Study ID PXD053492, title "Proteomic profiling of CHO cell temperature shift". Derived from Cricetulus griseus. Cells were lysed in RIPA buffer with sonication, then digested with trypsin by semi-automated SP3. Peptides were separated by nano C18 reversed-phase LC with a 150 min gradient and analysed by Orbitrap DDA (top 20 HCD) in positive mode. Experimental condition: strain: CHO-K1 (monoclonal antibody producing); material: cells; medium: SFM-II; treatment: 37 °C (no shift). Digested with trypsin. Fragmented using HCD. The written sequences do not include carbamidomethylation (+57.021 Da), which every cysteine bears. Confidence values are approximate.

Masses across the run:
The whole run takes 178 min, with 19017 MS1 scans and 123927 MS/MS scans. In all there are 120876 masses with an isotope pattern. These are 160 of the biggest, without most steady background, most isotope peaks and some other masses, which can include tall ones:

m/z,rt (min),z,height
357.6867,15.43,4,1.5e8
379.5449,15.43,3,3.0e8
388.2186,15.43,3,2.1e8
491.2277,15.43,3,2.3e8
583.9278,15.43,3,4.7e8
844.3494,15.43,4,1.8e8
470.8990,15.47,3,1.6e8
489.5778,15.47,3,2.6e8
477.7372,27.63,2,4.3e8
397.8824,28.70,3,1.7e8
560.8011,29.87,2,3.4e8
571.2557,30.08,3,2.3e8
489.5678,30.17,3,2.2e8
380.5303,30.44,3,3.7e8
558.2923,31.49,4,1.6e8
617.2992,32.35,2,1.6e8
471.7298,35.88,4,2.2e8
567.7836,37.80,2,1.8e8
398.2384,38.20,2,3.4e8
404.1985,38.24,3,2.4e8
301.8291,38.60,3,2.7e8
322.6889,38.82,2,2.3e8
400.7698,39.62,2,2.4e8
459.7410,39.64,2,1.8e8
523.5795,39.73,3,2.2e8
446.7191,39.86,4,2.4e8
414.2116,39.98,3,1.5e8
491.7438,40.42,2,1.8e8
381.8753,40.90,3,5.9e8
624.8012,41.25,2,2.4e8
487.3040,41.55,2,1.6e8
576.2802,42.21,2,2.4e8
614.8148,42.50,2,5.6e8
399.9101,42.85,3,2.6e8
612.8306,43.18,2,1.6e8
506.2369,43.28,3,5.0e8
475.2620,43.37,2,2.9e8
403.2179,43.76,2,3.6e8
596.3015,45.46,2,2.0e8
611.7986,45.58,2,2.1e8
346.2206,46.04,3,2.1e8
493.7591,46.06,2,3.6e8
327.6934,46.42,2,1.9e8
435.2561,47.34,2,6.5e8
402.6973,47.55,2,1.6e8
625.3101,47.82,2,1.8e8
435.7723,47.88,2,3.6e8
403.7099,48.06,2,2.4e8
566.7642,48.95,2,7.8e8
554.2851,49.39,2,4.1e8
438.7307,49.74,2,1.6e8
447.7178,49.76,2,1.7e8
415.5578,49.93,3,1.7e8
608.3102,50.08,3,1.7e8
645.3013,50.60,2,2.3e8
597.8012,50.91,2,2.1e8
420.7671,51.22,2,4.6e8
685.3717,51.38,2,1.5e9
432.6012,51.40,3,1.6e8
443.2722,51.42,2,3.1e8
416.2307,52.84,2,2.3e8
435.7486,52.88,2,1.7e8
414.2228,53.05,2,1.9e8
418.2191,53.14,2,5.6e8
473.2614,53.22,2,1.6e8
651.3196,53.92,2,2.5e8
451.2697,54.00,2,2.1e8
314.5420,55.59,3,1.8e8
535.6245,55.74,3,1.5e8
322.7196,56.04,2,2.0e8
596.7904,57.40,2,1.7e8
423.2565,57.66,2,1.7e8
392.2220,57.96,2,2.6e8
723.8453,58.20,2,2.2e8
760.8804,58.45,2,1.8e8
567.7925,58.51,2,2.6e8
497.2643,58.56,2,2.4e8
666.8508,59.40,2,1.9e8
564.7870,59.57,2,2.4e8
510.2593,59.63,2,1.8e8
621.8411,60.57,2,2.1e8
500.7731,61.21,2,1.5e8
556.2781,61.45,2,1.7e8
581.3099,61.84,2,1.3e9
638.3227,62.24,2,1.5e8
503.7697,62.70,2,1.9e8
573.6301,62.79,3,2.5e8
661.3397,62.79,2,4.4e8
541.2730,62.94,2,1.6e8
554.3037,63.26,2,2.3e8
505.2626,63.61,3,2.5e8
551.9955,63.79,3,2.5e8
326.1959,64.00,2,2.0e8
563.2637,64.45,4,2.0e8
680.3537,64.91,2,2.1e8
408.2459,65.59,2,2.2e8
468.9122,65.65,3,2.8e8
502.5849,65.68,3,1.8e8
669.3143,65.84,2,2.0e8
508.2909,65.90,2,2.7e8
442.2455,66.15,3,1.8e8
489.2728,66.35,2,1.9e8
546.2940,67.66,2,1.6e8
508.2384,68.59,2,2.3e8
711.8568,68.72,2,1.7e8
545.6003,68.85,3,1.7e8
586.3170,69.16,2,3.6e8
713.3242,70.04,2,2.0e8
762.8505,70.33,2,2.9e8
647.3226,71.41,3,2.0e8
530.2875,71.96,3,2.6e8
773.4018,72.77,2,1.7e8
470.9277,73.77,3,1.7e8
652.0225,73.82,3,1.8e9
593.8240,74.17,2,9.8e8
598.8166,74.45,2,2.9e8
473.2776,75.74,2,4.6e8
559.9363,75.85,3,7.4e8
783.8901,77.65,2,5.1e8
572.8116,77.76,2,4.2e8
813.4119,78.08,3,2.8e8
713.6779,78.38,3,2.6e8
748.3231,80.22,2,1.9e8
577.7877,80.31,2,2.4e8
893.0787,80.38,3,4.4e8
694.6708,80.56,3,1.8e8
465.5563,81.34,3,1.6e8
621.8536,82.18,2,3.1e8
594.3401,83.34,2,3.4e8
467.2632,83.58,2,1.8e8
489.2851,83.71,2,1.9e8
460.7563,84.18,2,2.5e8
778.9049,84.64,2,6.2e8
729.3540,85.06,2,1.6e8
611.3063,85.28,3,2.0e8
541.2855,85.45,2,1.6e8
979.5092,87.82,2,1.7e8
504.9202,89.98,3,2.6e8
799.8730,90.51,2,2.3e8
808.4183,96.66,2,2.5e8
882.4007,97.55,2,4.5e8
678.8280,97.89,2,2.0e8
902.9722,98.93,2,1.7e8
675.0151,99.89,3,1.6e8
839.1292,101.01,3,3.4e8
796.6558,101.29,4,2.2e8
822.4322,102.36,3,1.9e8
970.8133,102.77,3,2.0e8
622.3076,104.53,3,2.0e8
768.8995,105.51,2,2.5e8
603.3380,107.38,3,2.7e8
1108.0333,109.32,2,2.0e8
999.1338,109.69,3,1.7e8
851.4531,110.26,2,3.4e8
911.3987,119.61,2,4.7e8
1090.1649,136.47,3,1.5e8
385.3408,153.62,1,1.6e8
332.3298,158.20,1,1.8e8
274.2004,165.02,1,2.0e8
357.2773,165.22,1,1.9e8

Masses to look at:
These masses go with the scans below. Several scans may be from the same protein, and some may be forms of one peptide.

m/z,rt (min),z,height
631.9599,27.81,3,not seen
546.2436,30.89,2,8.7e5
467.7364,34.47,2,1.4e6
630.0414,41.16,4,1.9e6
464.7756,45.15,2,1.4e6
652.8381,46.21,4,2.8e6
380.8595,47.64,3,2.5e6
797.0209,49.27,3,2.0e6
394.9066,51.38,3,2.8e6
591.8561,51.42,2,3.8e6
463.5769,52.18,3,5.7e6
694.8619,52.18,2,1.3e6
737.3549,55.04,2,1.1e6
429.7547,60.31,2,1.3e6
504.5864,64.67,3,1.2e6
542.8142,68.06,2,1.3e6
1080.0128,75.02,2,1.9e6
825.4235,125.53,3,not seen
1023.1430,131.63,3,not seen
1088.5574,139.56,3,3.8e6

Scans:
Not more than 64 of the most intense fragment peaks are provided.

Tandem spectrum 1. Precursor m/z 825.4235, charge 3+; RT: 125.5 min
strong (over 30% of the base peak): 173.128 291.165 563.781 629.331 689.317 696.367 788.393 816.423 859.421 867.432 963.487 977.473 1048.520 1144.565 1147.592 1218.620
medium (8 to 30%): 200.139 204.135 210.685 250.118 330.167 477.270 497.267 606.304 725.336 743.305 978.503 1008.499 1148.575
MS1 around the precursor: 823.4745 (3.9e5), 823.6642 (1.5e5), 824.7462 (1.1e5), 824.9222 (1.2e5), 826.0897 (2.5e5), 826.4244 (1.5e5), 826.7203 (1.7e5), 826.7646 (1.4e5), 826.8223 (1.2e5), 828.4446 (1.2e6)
Interpretation: no peptide assigned

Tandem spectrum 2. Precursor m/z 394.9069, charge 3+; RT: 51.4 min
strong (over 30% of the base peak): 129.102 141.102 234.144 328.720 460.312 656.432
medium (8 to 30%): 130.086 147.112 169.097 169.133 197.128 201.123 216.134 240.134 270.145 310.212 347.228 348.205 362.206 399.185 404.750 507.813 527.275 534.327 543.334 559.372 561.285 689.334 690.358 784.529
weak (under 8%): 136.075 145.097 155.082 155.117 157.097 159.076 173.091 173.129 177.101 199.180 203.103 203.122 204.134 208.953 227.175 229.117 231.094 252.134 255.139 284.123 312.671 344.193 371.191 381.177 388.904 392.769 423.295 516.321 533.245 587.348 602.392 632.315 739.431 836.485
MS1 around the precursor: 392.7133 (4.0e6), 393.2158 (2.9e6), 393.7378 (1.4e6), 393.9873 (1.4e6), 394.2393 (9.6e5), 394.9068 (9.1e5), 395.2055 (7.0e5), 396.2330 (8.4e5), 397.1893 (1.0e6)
Interpretation: KAHAALMLLSK - 90%
Source protein: WD repeat-containing protein 60 (I79_019436, G3I7E8)
Assigned peaks: 147.112 y1 | 234.144 y2 | 347.228 y3 | 460.312 y4 | 836.485 b8 | 129.102 y1-H2O | 130.086 y1-NH3 | 216.134 y2-H2O | 388.904 prec-H2O+++

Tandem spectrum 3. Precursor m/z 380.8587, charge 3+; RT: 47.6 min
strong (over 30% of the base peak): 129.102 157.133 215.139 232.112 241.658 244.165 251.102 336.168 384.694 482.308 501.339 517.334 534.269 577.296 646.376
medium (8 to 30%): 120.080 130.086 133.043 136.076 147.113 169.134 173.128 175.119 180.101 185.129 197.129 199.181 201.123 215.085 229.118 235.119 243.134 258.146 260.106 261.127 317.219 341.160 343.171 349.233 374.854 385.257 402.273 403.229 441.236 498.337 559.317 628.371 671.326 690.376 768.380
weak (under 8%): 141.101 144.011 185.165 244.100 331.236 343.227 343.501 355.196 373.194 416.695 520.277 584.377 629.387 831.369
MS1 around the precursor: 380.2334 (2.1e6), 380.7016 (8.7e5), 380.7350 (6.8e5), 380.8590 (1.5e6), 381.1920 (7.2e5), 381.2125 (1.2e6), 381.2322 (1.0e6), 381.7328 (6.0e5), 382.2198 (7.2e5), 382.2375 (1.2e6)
Interpretation: CVLPHMVER - 99%
Source protein: Dehydrogenase/reductase 7 (LOC100752553, G3IAP8)
Assigned peaks: 175.119 y1 | 403.229 y3 | 534.269 y4 | 671.326 y5 | 336.168 y5++ | 768.380 y6 | 384.694 y6++ | 441.236 y7++ | 260.106 b2 | 373.194 b3 | 133.043 a1 | 232.112 a2 | 374.854 prec-H2O+++

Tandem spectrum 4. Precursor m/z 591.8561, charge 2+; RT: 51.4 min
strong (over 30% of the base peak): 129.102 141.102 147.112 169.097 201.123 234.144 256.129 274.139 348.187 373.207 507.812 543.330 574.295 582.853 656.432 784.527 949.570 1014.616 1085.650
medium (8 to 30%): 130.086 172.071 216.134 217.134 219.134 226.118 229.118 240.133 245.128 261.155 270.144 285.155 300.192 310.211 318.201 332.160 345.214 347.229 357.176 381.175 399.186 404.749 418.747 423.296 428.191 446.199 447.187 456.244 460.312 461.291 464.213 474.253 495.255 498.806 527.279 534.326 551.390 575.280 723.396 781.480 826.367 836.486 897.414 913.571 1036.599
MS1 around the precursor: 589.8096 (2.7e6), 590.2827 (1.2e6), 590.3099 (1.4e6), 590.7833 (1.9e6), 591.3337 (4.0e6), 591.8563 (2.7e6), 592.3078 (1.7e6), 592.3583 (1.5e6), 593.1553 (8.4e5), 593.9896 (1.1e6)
Same neutral mass as scan 2, at another charge and at about the same time. The peaks in common include that scan's b8, y1, y2, y3 and y4.
Interpretation: KAHAALMLLSK - 90%
Source protein: WD repeat-containing protein 60 (I79_019436, G3I7E8)
Assigned peaks: 147.112 y1 | 234.144 y2 | 347.229 y3 | 460.312 y4 | 723.396 b7 | 836.486 b8 | 418.747 b8++ | 949.570 b9 | 1036.599 b10 | 129.102 y1-H2O | 130.086 y1-NH3 | 216.134 y2-H2O | 582.853 prec-H2O++

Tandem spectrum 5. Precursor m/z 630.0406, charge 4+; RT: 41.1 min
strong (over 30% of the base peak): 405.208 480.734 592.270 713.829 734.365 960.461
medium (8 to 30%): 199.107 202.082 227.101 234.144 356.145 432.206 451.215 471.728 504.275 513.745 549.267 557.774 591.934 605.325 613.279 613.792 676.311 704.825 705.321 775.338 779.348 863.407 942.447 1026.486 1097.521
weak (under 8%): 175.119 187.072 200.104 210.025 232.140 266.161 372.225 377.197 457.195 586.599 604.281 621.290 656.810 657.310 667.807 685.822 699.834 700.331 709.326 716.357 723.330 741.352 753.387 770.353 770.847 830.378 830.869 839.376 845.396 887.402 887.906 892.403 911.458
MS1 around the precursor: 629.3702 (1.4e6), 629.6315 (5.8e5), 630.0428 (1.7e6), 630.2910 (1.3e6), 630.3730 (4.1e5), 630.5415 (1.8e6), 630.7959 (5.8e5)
Interpretation: KHSVSVDSADAQSGGMPEETVGNSK - 99%
Source protein: ATP-dependent RNA helicase (Ddx18, A0A9J7JSD0)
Assigned peaks: 234.144 y2 | 405.208 y4 | 504.275 y5 | 605.325 y6 | 734.365 y7 | 863.407 y8 | 432.206 y8++ | 960.461 y9 | 480.734 y9++ | 839.376 y17++ | 266.161 b2 | 753.387 b7 | 377.197 b7++ | 911.458 b9 | 1026.486 b10 | 513.745 b10++ | 1097.521 b11 | 549.267 b11++ | 656.810 b13++ | 713.829 b15++ | 779.348 b16++ | 892.403 b18++ | 716.357 y7-H2O | 845.396 y8-H2O | 942.447 y9-H2O | 471.728 y9-H2O++ | 604.281 b12-H2O++ | 676.311 b14-H2O++ | 704.825 b15-H2O++ | 705.321 b15-NH3++ | 770.353 b16-H2O++ | 187.072 internal AD | 199.107 internal PE-CO | 200.104 internal AQ | 202.082 internal NS | 227.101 internal PE | 356.145 internal PEE | 457.195 internal PEET | 613.279 internal PEETVG | 657.310 b13++ iso1

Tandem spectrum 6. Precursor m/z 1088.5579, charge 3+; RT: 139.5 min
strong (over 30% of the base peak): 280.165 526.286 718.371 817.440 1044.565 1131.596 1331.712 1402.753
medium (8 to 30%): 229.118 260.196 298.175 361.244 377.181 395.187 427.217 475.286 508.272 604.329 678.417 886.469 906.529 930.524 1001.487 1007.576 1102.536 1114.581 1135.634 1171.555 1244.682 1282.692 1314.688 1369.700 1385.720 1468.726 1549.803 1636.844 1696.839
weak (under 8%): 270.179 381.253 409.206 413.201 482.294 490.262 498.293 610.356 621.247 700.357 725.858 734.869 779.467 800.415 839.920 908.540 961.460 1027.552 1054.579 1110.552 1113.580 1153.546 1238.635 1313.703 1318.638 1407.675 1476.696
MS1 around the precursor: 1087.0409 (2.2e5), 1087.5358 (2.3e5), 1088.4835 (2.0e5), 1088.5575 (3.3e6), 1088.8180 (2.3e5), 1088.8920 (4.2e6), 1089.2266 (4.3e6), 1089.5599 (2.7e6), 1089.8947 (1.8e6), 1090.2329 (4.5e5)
Interpretation: EVPSLPLGLTGAFEDTSFASLSNLVNENTLK - 99%
Source protein: ATP-dependent RNA helicase (Ddx18, A0A9J7JSD0)
Assigned peaks: 260.196 y2 | 361.244 y3 | 475.286 y4 | 604.329 y5 | 718.371 y6 | 817.440 y7 | 930.524 y8 | 1044.565 y9 | 1131.596 y10 | 1244.682 y11 | 1331.712 y12 | 1402.753 y13 | 1636.844 y15 | 1369.700 y26++ | 229.118 b2 | 413.201 b4 | 526.286 b5 | 906.529 b9 | 1007.576 b10 | 1135.634 b12 | 1282.692 b13 | 700.357 y6-H2O | 800.415 y7-NH3 | 1113.580 y10-H2O | 1114.581 y10-NH3 | 1313.703 y12-H2O | 1314.688 y12-NH3 | 1385.720 y13-NH3 | 395.187 b4-H2O | 508.272 b5-H2O | 1696.839 b17-H2O | 298.175 a3 | 498.293 a5 | 377.181 internal TGAF | 482.294 internal PLGLT

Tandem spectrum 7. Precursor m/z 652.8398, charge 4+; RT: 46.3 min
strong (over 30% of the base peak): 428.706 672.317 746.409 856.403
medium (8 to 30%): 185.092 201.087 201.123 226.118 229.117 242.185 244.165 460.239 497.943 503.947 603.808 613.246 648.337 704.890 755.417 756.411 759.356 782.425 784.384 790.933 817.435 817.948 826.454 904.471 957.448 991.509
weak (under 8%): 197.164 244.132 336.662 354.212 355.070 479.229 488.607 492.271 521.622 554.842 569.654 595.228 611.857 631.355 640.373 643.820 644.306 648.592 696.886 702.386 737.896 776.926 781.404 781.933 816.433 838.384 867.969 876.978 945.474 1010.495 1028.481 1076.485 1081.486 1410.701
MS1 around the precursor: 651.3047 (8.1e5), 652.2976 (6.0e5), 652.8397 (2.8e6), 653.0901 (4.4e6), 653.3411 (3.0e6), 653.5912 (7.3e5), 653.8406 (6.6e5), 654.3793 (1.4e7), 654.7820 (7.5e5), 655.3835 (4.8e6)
Interpretation: KLPQKPTTLTNGETAATPSPDSEPK - 99%
Source protein: ATP-dependent RNA helicase (Ddx18, A0A9J7JSD0)
Assigned peaks: 244.165 y2 | 460.239 y4 | 672.317 y6 | 336.662 y6++ | 759.356 y7 | 856.403 y8 | 428.706 y8++ | 957.448 y9 | 479.229 y9++ | 1028.481 y10 | 242.185 b2 | 554.842 b10++ | 611.857 b11++ | 640.373 b12++ | 704.890 b13++ | 755.417 b14++ | 503.947 b14+++ | 790.933 b15++ | 826.454 b16++ | 876.978 b17++ | 838.384 y8-H2O | 746.409 b14-H2O++ | 781.933 b15-H2O++ | 782.425 b15-NH3++ | 817.948 b16-NH3++ | 867.969 b17-H2O++ | 648.337 prec-H2O++++ | 648.592 prec-NH3++++ | 185.092 internal PS | 226.118 internal PQ | 354.212 internal PQK | 613.246 internal PSPDSE

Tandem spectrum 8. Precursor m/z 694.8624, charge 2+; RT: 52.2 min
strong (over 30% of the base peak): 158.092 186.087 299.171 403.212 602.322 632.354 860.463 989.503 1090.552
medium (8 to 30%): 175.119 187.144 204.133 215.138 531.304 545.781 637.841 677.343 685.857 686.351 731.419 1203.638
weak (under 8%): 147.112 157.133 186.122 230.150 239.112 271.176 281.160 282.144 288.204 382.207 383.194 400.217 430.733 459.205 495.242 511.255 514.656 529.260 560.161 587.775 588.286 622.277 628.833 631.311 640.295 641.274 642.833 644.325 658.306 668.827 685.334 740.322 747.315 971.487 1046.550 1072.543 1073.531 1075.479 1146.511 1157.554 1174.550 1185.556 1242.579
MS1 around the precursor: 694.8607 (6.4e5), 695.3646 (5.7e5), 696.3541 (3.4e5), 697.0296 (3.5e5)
Interpretation: NALTEEVTKPMR - 99%
Source protein: Dehydrogenase/reductase 7 (LOC100752553, G3IAP8)
Assigned peaks: 175.119 y1 | 403.212 y3 | 531.304 y4 | 632.354 y5 | 731.419 y6 | 860.463 y7 | 430.733 y7++ | 989.503 y8 | 1090.552 y9 | 545.781 y9++ | 1203.638 y10 | 602.322 y10++ | 637.841 y11++ | 186.087 b2 | 299.171 b3 | 400.217 b4 | 529.260 b5 | 658.306 b6 | 971.487 y8-H2O | 1072.543 y9-H2O | 1073.531 y9-NH3 | 628.833 y11-H2O++ | 281.160 b3-H2O | 282.144 b3-NH3 | 382.207 b4-H2O | 383.194 b4-NH3 | 511.255 b5-H2O | 640.295 b6-H2O | 641.274 b6-NH3 | 158.092 a2 | 271.176 a3 | 685.857 prec-H2O++ | 686.351 prec-NH3++ | 187.144 internal LT-CO | 215.138 internal LT | 230.150 internal TK | 459.205 internal TEEV

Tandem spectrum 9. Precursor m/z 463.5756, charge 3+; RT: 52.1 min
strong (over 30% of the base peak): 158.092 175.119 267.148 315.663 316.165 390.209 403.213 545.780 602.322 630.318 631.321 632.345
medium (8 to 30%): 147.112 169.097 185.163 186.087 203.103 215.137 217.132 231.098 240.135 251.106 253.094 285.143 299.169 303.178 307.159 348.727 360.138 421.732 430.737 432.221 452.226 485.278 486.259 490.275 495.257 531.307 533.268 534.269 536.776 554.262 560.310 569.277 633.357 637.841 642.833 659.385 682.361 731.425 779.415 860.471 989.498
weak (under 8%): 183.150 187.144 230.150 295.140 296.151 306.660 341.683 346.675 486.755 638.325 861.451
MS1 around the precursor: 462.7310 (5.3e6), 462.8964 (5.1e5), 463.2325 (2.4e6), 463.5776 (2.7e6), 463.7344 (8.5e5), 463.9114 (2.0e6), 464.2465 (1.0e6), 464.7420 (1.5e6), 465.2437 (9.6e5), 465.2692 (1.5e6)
Same neutral mass as scan 8, at another charge and at about the same time. The peaks in common include scan 8's y5, y6, y7, y7++, y8, y9++, y10++ and y11++.
Interpretation: NALTEEVTKPMR - 99%
Source protein: Dehydrogenase/reductase 7 (LOC100752553, G3IAP8)
Assigned peaks: 175.119 y1 | 403.213 y3 | 531.307 y4 | 632.345 y5 | 731.425 y6 | 860.471 y7 | 430.737 y7++ | 989.498 y8 | 495.257 y8++ | 545.780 y9++ | 602.322 y10++ | 637.841 y11++ | 186.087 b2 | 299.169 b3 | 421.732 y7-H2O++ | 486.259 y8-H2O++ | 536.776 y9-H2O++ | 158.092 a2 | 360.138 internal TEE

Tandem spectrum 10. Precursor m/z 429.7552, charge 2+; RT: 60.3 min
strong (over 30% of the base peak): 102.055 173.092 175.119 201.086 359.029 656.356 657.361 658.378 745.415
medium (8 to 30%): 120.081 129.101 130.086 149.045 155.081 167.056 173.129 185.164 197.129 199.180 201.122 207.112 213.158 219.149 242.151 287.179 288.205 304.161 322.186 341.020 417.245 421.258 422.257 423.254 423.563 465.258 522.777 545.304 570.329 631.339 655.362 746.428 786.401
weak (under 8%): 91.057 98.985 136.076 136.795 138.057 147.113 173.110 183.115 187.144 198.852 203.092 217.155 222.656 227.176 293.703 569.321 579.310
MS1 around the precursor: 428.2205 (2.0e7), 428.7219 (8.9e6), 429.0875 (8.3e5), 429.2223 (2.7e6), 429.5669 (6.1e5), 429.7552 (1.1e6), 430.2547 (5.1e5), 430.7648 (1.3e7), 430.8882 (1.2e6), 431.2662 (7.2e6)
Interpretation: LSIQELR - 95%
Source protein: Kinetochore protein NDC80 (Ndc80, G3HXF9)
Assigned peaks: 175.119 y1 | 288.205 y2 | 417.245 y3 | 545.304 y4 | 658.378 y5 | 745.415 y6 | 201.122 b2 | 183.115 b2-H2O | 173.129 a2 | 102.055 Imm-E

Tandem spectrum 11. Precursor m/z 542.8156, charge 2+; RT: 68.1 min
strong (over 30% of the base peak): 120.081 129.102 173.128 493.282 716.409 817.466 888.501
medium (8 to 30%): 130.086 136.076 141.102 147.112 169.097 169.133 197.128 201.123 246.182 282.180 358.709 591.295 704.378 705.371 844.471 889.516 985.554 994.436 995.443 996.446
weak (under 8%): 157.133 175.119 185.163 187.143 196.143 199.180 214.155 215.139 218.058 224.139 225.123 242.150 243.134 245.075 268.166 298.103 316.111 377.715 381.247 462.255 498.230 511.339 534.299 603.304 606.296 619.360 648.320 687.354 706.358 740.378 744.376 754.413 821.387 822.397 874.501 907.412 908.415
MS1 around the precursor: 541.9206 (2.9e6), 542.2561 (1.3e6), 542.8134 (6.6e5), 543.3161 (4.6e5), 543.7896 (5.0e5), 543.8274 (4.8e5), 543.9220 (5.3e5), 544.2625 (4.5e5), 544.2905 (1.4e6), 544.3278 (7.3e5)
Interpretation: VPALLESEVK - 99%
Source protein: Serine/threonine-protein kinase RIO1 (Riok1, A0A8C2MMI4)
Assigned peaks: 147.112 y1 | 246.182 y2 | 462.255 y4 | 591.295 y5 | 704.378 y6 | 817.466 y7 | 888.501 y8 | 985.554 y9 | 493.282 y9++ | 197.128 b2 | 268.166 b3 | 381.247 b4 | 129.102 y1-H2O | 130.086 y1-NH3 | 687.354 y6-NH3 | 169.133 a2 | 534.299 prec-NH3++ | 141.102 internal PA-CO | 169.097 internal PA | 215.139 internal LE-CO | 225.123 internal LE-H2O | 243.134 internal LE | 282.180 internal PAL

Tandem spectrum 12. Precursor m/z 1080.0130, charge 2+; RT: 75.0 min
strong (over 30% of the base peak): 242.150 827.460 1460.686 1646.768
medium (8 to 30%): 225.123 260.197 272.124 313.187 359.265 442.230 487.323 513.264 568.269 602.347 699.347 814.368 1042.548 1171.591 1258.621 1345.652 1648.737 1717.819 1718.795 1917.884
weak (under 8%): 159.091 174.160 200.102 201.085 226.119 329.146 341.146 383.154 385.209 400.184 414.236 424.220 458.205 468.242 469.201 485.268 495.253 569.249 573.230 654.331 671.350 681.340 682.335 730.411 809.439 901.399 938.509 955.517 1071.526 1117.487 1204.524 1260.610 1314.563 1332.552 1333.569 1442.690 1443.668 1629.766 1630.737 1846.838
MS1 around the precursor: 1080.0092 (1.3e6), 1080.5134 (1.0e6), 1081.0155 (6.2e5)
Interpretation: LQAEAWDSSESQPQDGAVLK - 99%
Source protein: ATP-dependent RNA helicase (Ddx18, A0A9J7JSD0)
Assigned peaks: 260.197 y2 | 359.265 y3 | 487.323 y5 | 602.347 y6 | 730.411 y7 | 827.460 y8 | 955.517 y9 | 1042.548 y10 | 1171.591 y11 | 1258.621 y12 | 1345.652 y13 | 1460.686 y14 | 1646.768 y15 | 1717.819 y16 | 1846.838 y17 | 1917.884 y18 | 242.150 b2 | 313.187 b3 | 442.230 b4 | 513.264 b5 | 699.347 b6 | 814.368 b7 | 901.399 b8 | 1117.487 b10 | 1204.524 b11 | 1332.552 b12 | 809.439 y8-H2O | 938.509 y9-NH3 | 1442.690 y14-H2O | 1443.668 y14-NH3 | 225.123 b2-NH3 | 424.220 b4-H2O | 495.253 b5-H2O | 681.340 b6-H2O | 1314.563 b12-H2O | 414.236 a4 | 485.268 a5 | 671.350 a6 | 200.102 internal QA | 201.085 internal AE | 226.119 internal QP | 272.124 internal AEA | 329.146 internal QAE | 341.146 internal PQD | 400.184 internal QAEA | 458.205 internal AEAW | 469.201 internal QPQD | 568.269 internal PQDGAV | 159.091 Imm-W

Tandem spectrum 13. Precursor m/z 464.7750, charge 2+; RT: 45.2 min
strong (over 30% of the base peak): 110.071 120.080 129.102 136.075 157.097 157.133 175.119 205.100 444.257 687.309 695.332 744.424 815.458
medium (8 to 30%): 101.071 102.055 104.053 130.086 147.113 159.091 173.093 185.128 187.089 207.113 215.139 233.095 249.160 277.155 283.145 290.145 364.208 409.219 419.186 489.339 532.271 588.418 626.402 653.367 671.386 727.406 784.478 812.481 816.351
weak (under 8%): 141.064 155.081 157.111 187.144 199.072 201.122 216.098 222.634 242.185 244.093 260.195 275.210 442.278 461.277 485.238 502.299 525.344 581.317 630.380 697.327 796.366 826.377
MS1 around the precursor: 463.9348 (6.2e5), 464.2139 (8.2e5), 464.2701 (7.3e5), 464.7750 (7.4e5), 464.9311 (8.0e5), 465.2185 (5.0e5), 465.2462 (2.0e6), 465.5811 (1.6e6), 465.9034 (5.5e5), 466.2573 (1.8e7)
Interpretation: LANQELLK - 99%
Source protein: Transmembrane protein 214 (Tmem214, A0A8C2MYY7)
Assigned peaks: 147.113 y1 | 260.195 y2 | 630.380 y5 | 744.424 y6 | 815.458 y7 | 185.128 b2 | 129.102 y1-H2O | 130.086 y1-NH3 | 242.185 y2-H2O | 727.406 y6-NH3 | 409.219 b4-H2O | 157.133 a2 | 101.071 Imm-Q | 102.055 Imm-E
Likely also present: TMYLEDR, charge 2, m/z 464.21; its peaks: 175.119 y1 | 233.095 b2 | 290.145 y2 | 419.186 y3 | 532.271 y4 | 695.332 y5 | 826.377 y6

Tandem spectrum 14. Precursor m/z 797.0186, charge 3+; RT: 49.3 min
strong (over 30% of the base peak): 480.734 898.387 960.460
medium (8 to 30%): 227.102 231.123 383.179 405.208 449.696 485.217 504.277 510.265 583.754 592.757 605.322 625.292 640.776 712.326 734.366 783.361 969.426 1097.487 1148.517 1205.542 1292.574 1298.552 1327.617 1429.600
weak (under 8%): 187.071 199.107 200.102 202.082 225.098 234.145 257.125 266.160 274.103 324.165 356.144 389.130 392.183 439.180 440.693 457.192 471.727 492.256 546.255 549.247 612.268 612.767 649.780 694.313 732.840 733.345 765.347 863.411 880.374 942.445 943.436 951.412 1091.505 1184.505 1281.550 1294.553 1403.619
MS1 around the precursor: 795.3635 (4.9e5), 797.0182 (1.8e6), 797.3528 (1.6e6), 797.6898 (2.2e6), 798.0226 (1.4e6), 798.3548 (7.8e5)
Compared with scan 5, this peptide measures about 128.10 Da lighter. Recurring here: scan 5's y2, y4, y5, y6, y7, y8, y9 and y9++. Shifted by that mass, divided by the ion's charge: that scan's b7 to 625.292 (b6 here), b9 to 783.361 (b8 here), b10 to 898.387 (b9 here), b10++ to 449.696 (b9++ here), b11 to 969.426 (b10 here).
Interpretation: HSVSVDSADAQSGGMPEETVGNSK - 99%
Source protein: ATP-dependent RNA helicase (Ddx18, A0A9J7JSD0)
Assigned peaks: 234.145 y2 | 405.208 y4 | 504.277 y5 | 605.322 y6 | 734.366 y7 | 863.411 y8 | 960.460 y9 | 480.734 y9++ | 1091.505 y10 | 546.255 y10++ | 1148.517 y11 | 1205.542 y12 | 1292.574 y13 | 225.098 b2 | 324.165 b3 | 510.265 b5 | 625.292 b6 | 712.326 b7 | 783.361 b8 | 392.183 b8++ | 898.387 b9 | 449.696 b9++ | 969.426 b10 | 485.217 b10++ | 1097.487 b11 | 549.247 b11++ | 1184.505 b12 | 592.757 b12++ | 1298.552 b14 | 649.780 b14++ | 1429.600 b15 | 942.445 y9-H2O | 943.436 y9-NH3 | 471.727 y9-H2O++ | 1403.619 y14-NH3 | 492.256 b5-H2O | 694.313 b7-H2O | 765.347 b8-H2O | 383.179 b8-H2O++ | 880.374 b9-H2O | 440.693 b9-H2O++ | 951.412 b10-H2O | 583.754 b12-H2O++ | 612.268 b13-H2O++ | 612.767 b13-NH3++ | 640.776 b14-H2O++ | 187.071 internal AD | 199.107 internal PE-CO | 200.102 internal AQ | 202.082 internal NS | 227.102 internal PE | 274.103 internal DSA | 356.144 internal PEE | 389.130 internal DSAD | 457.192 internal PEET

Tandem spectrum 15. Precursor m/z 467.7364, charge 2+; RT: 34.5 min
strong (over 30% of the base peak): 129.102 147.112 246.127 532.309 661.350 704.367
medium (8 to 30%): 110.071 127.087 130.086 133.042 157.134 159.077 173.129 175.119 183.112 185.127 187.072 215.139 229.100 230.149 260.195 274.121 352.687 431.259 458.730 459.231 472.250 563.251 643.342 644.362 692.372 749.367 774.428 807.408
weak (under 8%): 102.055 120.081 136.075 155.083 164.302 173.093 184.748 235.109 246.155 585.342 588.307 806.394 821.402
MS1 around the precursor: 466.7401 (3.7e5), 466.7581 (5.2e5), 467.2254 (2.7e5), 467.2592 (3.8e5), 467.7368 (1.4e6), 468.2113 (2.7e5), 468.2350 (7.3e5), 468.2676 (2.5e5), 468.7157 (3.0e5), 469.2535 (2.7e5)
Interpretation: CLETGNLK - 99%
Source protein: Dehydrogenase/reductase 7 (LOC100752553, G3IAP8)
Assigned peaks: 147.112 y1 | 260.195 y2 | 431.259 y4 | 532.309 y5 | 661.350 y6 | 774.428 y7 | 274.121 b2 | 129.102 y1-H2O | 130.086 y1-NH3 | 643.342 y6-H2O | 133.042 a1 | 246.127 a2 | 458.730 prec-H2O++ | 159.077 internal TG | 102.055 Imm-E | 459.231 prec-H2O++ iso1

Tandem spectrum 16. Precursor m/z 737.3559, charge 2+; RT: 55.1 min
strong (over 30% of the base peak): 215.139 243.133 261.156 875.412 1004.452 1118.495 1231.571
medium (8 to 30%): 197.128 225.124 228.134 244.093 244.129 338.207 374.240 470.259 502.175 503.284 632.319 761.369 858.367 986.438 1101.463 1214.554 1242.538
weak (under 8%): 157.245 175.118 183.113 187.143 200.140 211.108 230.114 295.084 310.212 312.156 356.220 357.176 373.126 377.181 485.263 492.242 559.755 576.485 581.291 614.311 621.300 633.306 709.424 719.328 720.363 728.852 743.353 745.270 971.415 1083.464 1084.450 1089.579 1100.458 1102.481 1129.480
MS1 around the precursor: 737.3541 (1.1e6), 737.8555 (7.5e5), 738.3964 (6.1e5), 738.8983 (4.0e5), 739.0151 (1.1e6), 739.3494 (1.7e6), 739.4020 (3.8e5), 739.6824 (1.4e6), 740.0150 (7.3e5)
Interpretation: ELLNENEEEINK - 99%
Source protein: Kinetochore protein NDC80 (Ndc80, G3HXF9)
Assigned peaks: 261.156 y2 | 374.240 y3 | 503.284 y4 | 632.319 y5 | 761.369 y6 | 875.412 y7 | 1004.452 y8 | 1118.495 y9 | 559.755 y9++ | 1231.571 y10 | 243.133 b2 | 356.220 b3 | 470.259 b4 | 971.415 b8 | 1100.458 b9 | 244.129 y2-NH3 | 485.263 y4-H2O | 614.311 y5-H2O | 743.353 y6-H2O | 858.367 y7-NH3 | 986.438 y8-H2O | 1101.463 y9-NH3 | 1214.554 y10-NH3 | 225.124 b2-H2O | 338.207 b3-H2O | 581.291 b5-H2O | 1083.464 b9-NH3 | 215.139 a2 | 728.852 prec-NH3++ | 200.140 internal LN-CO | 228.134 internal LN | 244.093 internal NE | 357.176 internal LNE | 502.175 internal ENEE

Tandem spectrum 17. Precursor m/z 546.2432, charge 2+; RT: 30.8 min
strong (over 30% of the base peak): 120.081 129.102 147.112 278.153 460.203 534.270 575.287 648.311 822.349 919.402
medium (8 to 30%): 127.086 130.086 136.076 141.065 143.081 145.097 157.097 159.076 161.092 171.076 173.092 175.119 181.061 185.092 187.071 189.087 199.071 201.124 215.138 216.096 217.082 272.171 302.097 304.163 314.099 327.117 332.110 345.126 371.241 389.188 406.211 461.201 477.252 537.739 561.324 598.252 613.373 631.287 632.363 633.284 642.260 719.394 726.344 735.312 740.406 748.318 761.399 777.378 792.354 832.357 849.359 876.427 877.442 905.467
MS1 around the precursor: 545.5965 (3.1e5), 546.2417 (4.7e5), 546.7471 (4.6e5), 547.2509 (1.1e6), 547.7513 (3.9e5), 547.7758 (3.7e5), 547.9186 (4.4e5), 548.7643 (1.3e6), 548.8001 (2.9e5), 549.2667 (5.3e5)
Interpretation: ATPSCPAEMK - 99%
Source protein: Transmembrane protein 214 (Tmem214, A0A8C2MYY7)
Assigned peaks: 147.112 y1 | 278.153 y2 | 575.287 y5 | 735.312 y6 | 822.349 y7 | 919.402 y8 | 460.203 y8++ | 173.092 b2 | 129.102 y1-H2O | 130.086 y1-NH3 | 389.188 y3-H2O | 145.097 a2 | 537.739 prec-NH3++
Likely also present: ESDLNGAQMK, charge 2, m/z 546.75; its peaks: 217.082 b2 | 332.110 b3 | 406.211 y3 | 477.252 y4 | 534.270 y5 | 648.311 y6 | 761.399 y7 | 876.427 y8

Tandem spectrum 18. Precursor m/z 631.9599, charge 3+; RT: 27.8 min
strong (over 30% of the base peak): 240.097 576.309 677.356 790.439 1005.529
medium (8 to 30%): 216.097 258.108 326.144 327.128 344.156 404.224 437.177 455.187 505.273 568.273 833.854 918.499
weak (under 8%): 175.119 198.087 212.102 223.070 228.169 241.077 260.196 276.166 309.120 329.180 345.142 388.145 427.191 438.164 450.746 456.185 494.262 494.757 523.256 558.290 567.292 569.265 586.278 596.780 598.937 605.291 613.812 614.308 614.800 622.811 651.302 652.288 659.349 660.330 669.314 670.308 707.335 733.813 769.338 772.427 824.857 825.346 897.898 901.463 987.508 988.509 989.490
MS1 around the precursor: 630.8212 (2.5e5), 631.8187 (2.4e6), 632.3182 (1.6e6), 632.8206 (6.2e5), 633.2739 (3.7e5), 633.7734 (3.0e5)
Interpretation: VKEAEEEDEKCASELK - 90%
Source protein: Kinetochore protein NDC80 (Ndc80, G3HXF9)
Assigned peaks: 260.196 y2 | 707.335 y6 | 733.813 y12++ | 769.338 y13++ | 833.854 y14++ | 897.898 y15++ | 598.937 y15+++ | 228.169 b2 | 824.857 y14-H2O++ | 825.346 y14-NH3++
Likely also present: EQSQLTATQTR, charge 2, m/z 631.82; its peaks: 175.119 y1 | 258.108 b2 | 276.166 y2 | 404.224 y3 | 505.273 y4 | 576.309 y5 | 586.278 b5 | 677.356 y6 | 790.439 y7 | 918.499 y8 | 1005.529 y9

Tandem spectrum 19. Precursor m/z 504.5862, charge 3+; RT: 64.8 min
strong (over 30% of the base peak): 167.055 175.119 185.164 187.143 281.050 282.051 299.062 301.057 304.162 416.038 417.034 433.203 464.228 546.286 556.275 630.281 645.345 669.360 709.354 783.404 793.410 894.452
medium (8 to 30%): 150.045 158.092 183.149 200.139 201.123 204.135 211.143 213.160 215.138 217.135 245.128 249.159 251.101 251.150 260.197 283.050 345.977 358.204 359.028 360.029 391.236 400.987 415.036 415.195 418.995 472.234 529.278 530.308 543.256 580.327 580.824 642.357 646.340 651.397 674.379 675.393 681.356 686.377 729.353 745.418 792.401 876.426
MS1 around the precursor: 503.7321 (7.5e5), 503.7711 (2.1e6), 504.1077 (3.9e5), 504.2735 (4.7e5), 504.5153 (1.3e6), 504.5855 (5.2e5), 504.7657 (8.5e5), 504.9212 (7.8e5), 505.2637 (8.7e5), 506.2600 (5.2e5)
Interpretation: PPFVDLNVSSHDGK - 85%
Source protein: ATP-dependent RNA helicase (Ddx18, A0A9J7JSD0)
Assigned peaks: 204.135 y2 | 543.256 y5 | 630.281 y6 | 729.353 y7 | 472.234 y13+++ | 556.275 b5 | 669.360 b6 | 783.404 b7

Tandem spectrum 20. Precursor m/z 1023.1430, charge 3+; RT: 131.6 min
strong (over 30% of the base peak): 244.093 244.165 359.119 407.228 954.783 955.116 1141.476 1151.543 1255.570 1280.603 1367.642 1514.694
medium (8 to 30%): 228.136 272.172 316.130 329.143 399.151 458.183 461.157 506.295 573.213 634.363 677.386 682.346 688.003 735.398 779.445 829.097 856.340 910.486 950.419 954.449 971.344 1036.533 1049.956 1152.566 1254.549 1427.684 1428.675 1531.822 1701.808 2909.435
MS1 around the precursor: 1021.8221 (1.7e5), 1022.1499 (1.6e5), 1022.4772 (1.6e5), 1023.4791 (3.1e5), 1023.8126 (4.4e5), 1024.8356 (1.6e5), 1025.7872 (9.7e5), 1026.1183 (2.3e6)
Interpretation: DVNEDPGEDVALLSVSFEDTEATQVYPK - 99%
Source protein: BRISC and BRCA1-A complex member 2 (Babam2, A0A8C2N3D6)
Assigned peaks: 244.165 y2 | 407.228 y3 | 506.295 y4 | 634.363 y5 | 735.398 y6 | 1036.533 y9 | 1151.543 y10 | 1280.603 y11 | 1427.684 y12 | 1514.694 y13 | 329.143 b3 | 458.183 b4 | 573.213 b5 | 856.340 b8 | 971.344 b9 | 1141.476 b11 | 1254.549 b12 | 1367.642 b13 | 228.136 internal QV | 244.093 internal NE | 359.119 internal NED | 399.151 internal EDPG

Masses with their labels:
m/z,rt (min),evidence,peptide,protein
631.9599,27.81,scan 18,VKEAEEEDEKCASELK,Ndc80
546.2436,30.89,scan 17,ATPSCPAEMK,Tmem214
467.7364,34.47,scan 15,CLETGNLK,Dehydrogenase/reductase 7 (G3IAP8)
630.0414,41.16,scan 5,KHSVSVDSADAQSGGMPEETVGNSK,Ddx18
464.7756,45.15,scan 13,LANQELLK,Tmem214
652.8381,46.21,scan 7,KLPQKPTTLTNGETAATPSPDSEPK,Ddx18
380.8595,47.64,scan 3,CVLPHMVER,Dehydrogenase/reductase 7 (G3IAP8)
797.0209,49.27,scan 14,HSVSVDSADAQSGGMPEETVGNSK,Ddx18
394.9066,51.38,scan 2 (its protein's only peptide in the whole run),KAHAALMLLSK,WD repeat-containing protein 60 (G3I7E8) (rests on one peptide)
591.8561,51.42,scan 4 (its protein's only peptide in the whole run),KAHAALMLLSK,WD repeat-containing protein 60 (G3I7E8) (rests on one peptide)
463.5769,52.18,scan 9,NALTEEVTKPMR,Dehydrogenase/reductase 7 (G3IAP8)
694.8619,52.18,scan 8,NALTEEVTKPMR,Dehydrogenase/reductase 7 (G3IAP8)
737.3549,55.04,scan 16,ELLNENEEEINK,Ndc80
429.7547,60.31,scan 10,LSIQELR,Ndc80
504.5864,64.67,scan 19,PPFVDLNVSSHDGK,Ddx18
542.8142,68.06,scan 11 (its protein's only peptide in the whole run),VPALLESEVK,Riok1 (rests on one peptide)
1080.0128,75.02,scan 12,LQAEAWDSSESQPQDGAVLK,Ddx18
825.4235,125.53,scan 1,unknown,-
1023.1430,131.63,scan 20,DVNEDPGEDVALLSVSFEDTEATQVYPK,Babam2
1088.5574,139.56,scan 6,EVPSLPLGLTGAFEDTSFASLSNLVNENTLK,Ddx18

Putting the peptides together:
- Scans 3, 8, 9 and 15: 3 peptides of Dehydrogenase/reductase 7 (LOC100752553, G3IAP8). These scans cover residues 94-101, 172-180 and 244-255 of its 338 residues.
- Scans 5, 6, 7, 12, 14 and 19: 6 peptides of ATP-dependent RNA helicase (Ddx18, A0A9J7JSD0). These scans cover residues 27-46, 55-79, 82-106, 149-179 and 605-618 of its 657 residues.
- Scans 10, 16 and 18: 3 peptides of Kinetochore protein NDC80 (Ndc80, G3HXF9). These scans cover residues 14-20, 463-474 and 518-533 of its 645 residues.
- Scans 13 and 17: 2 peptides of Transmembrane protein 214 (Tmem214, A0A8C2MYY7). These scans cover residues 372-381 and 444-451 of its 686 residues.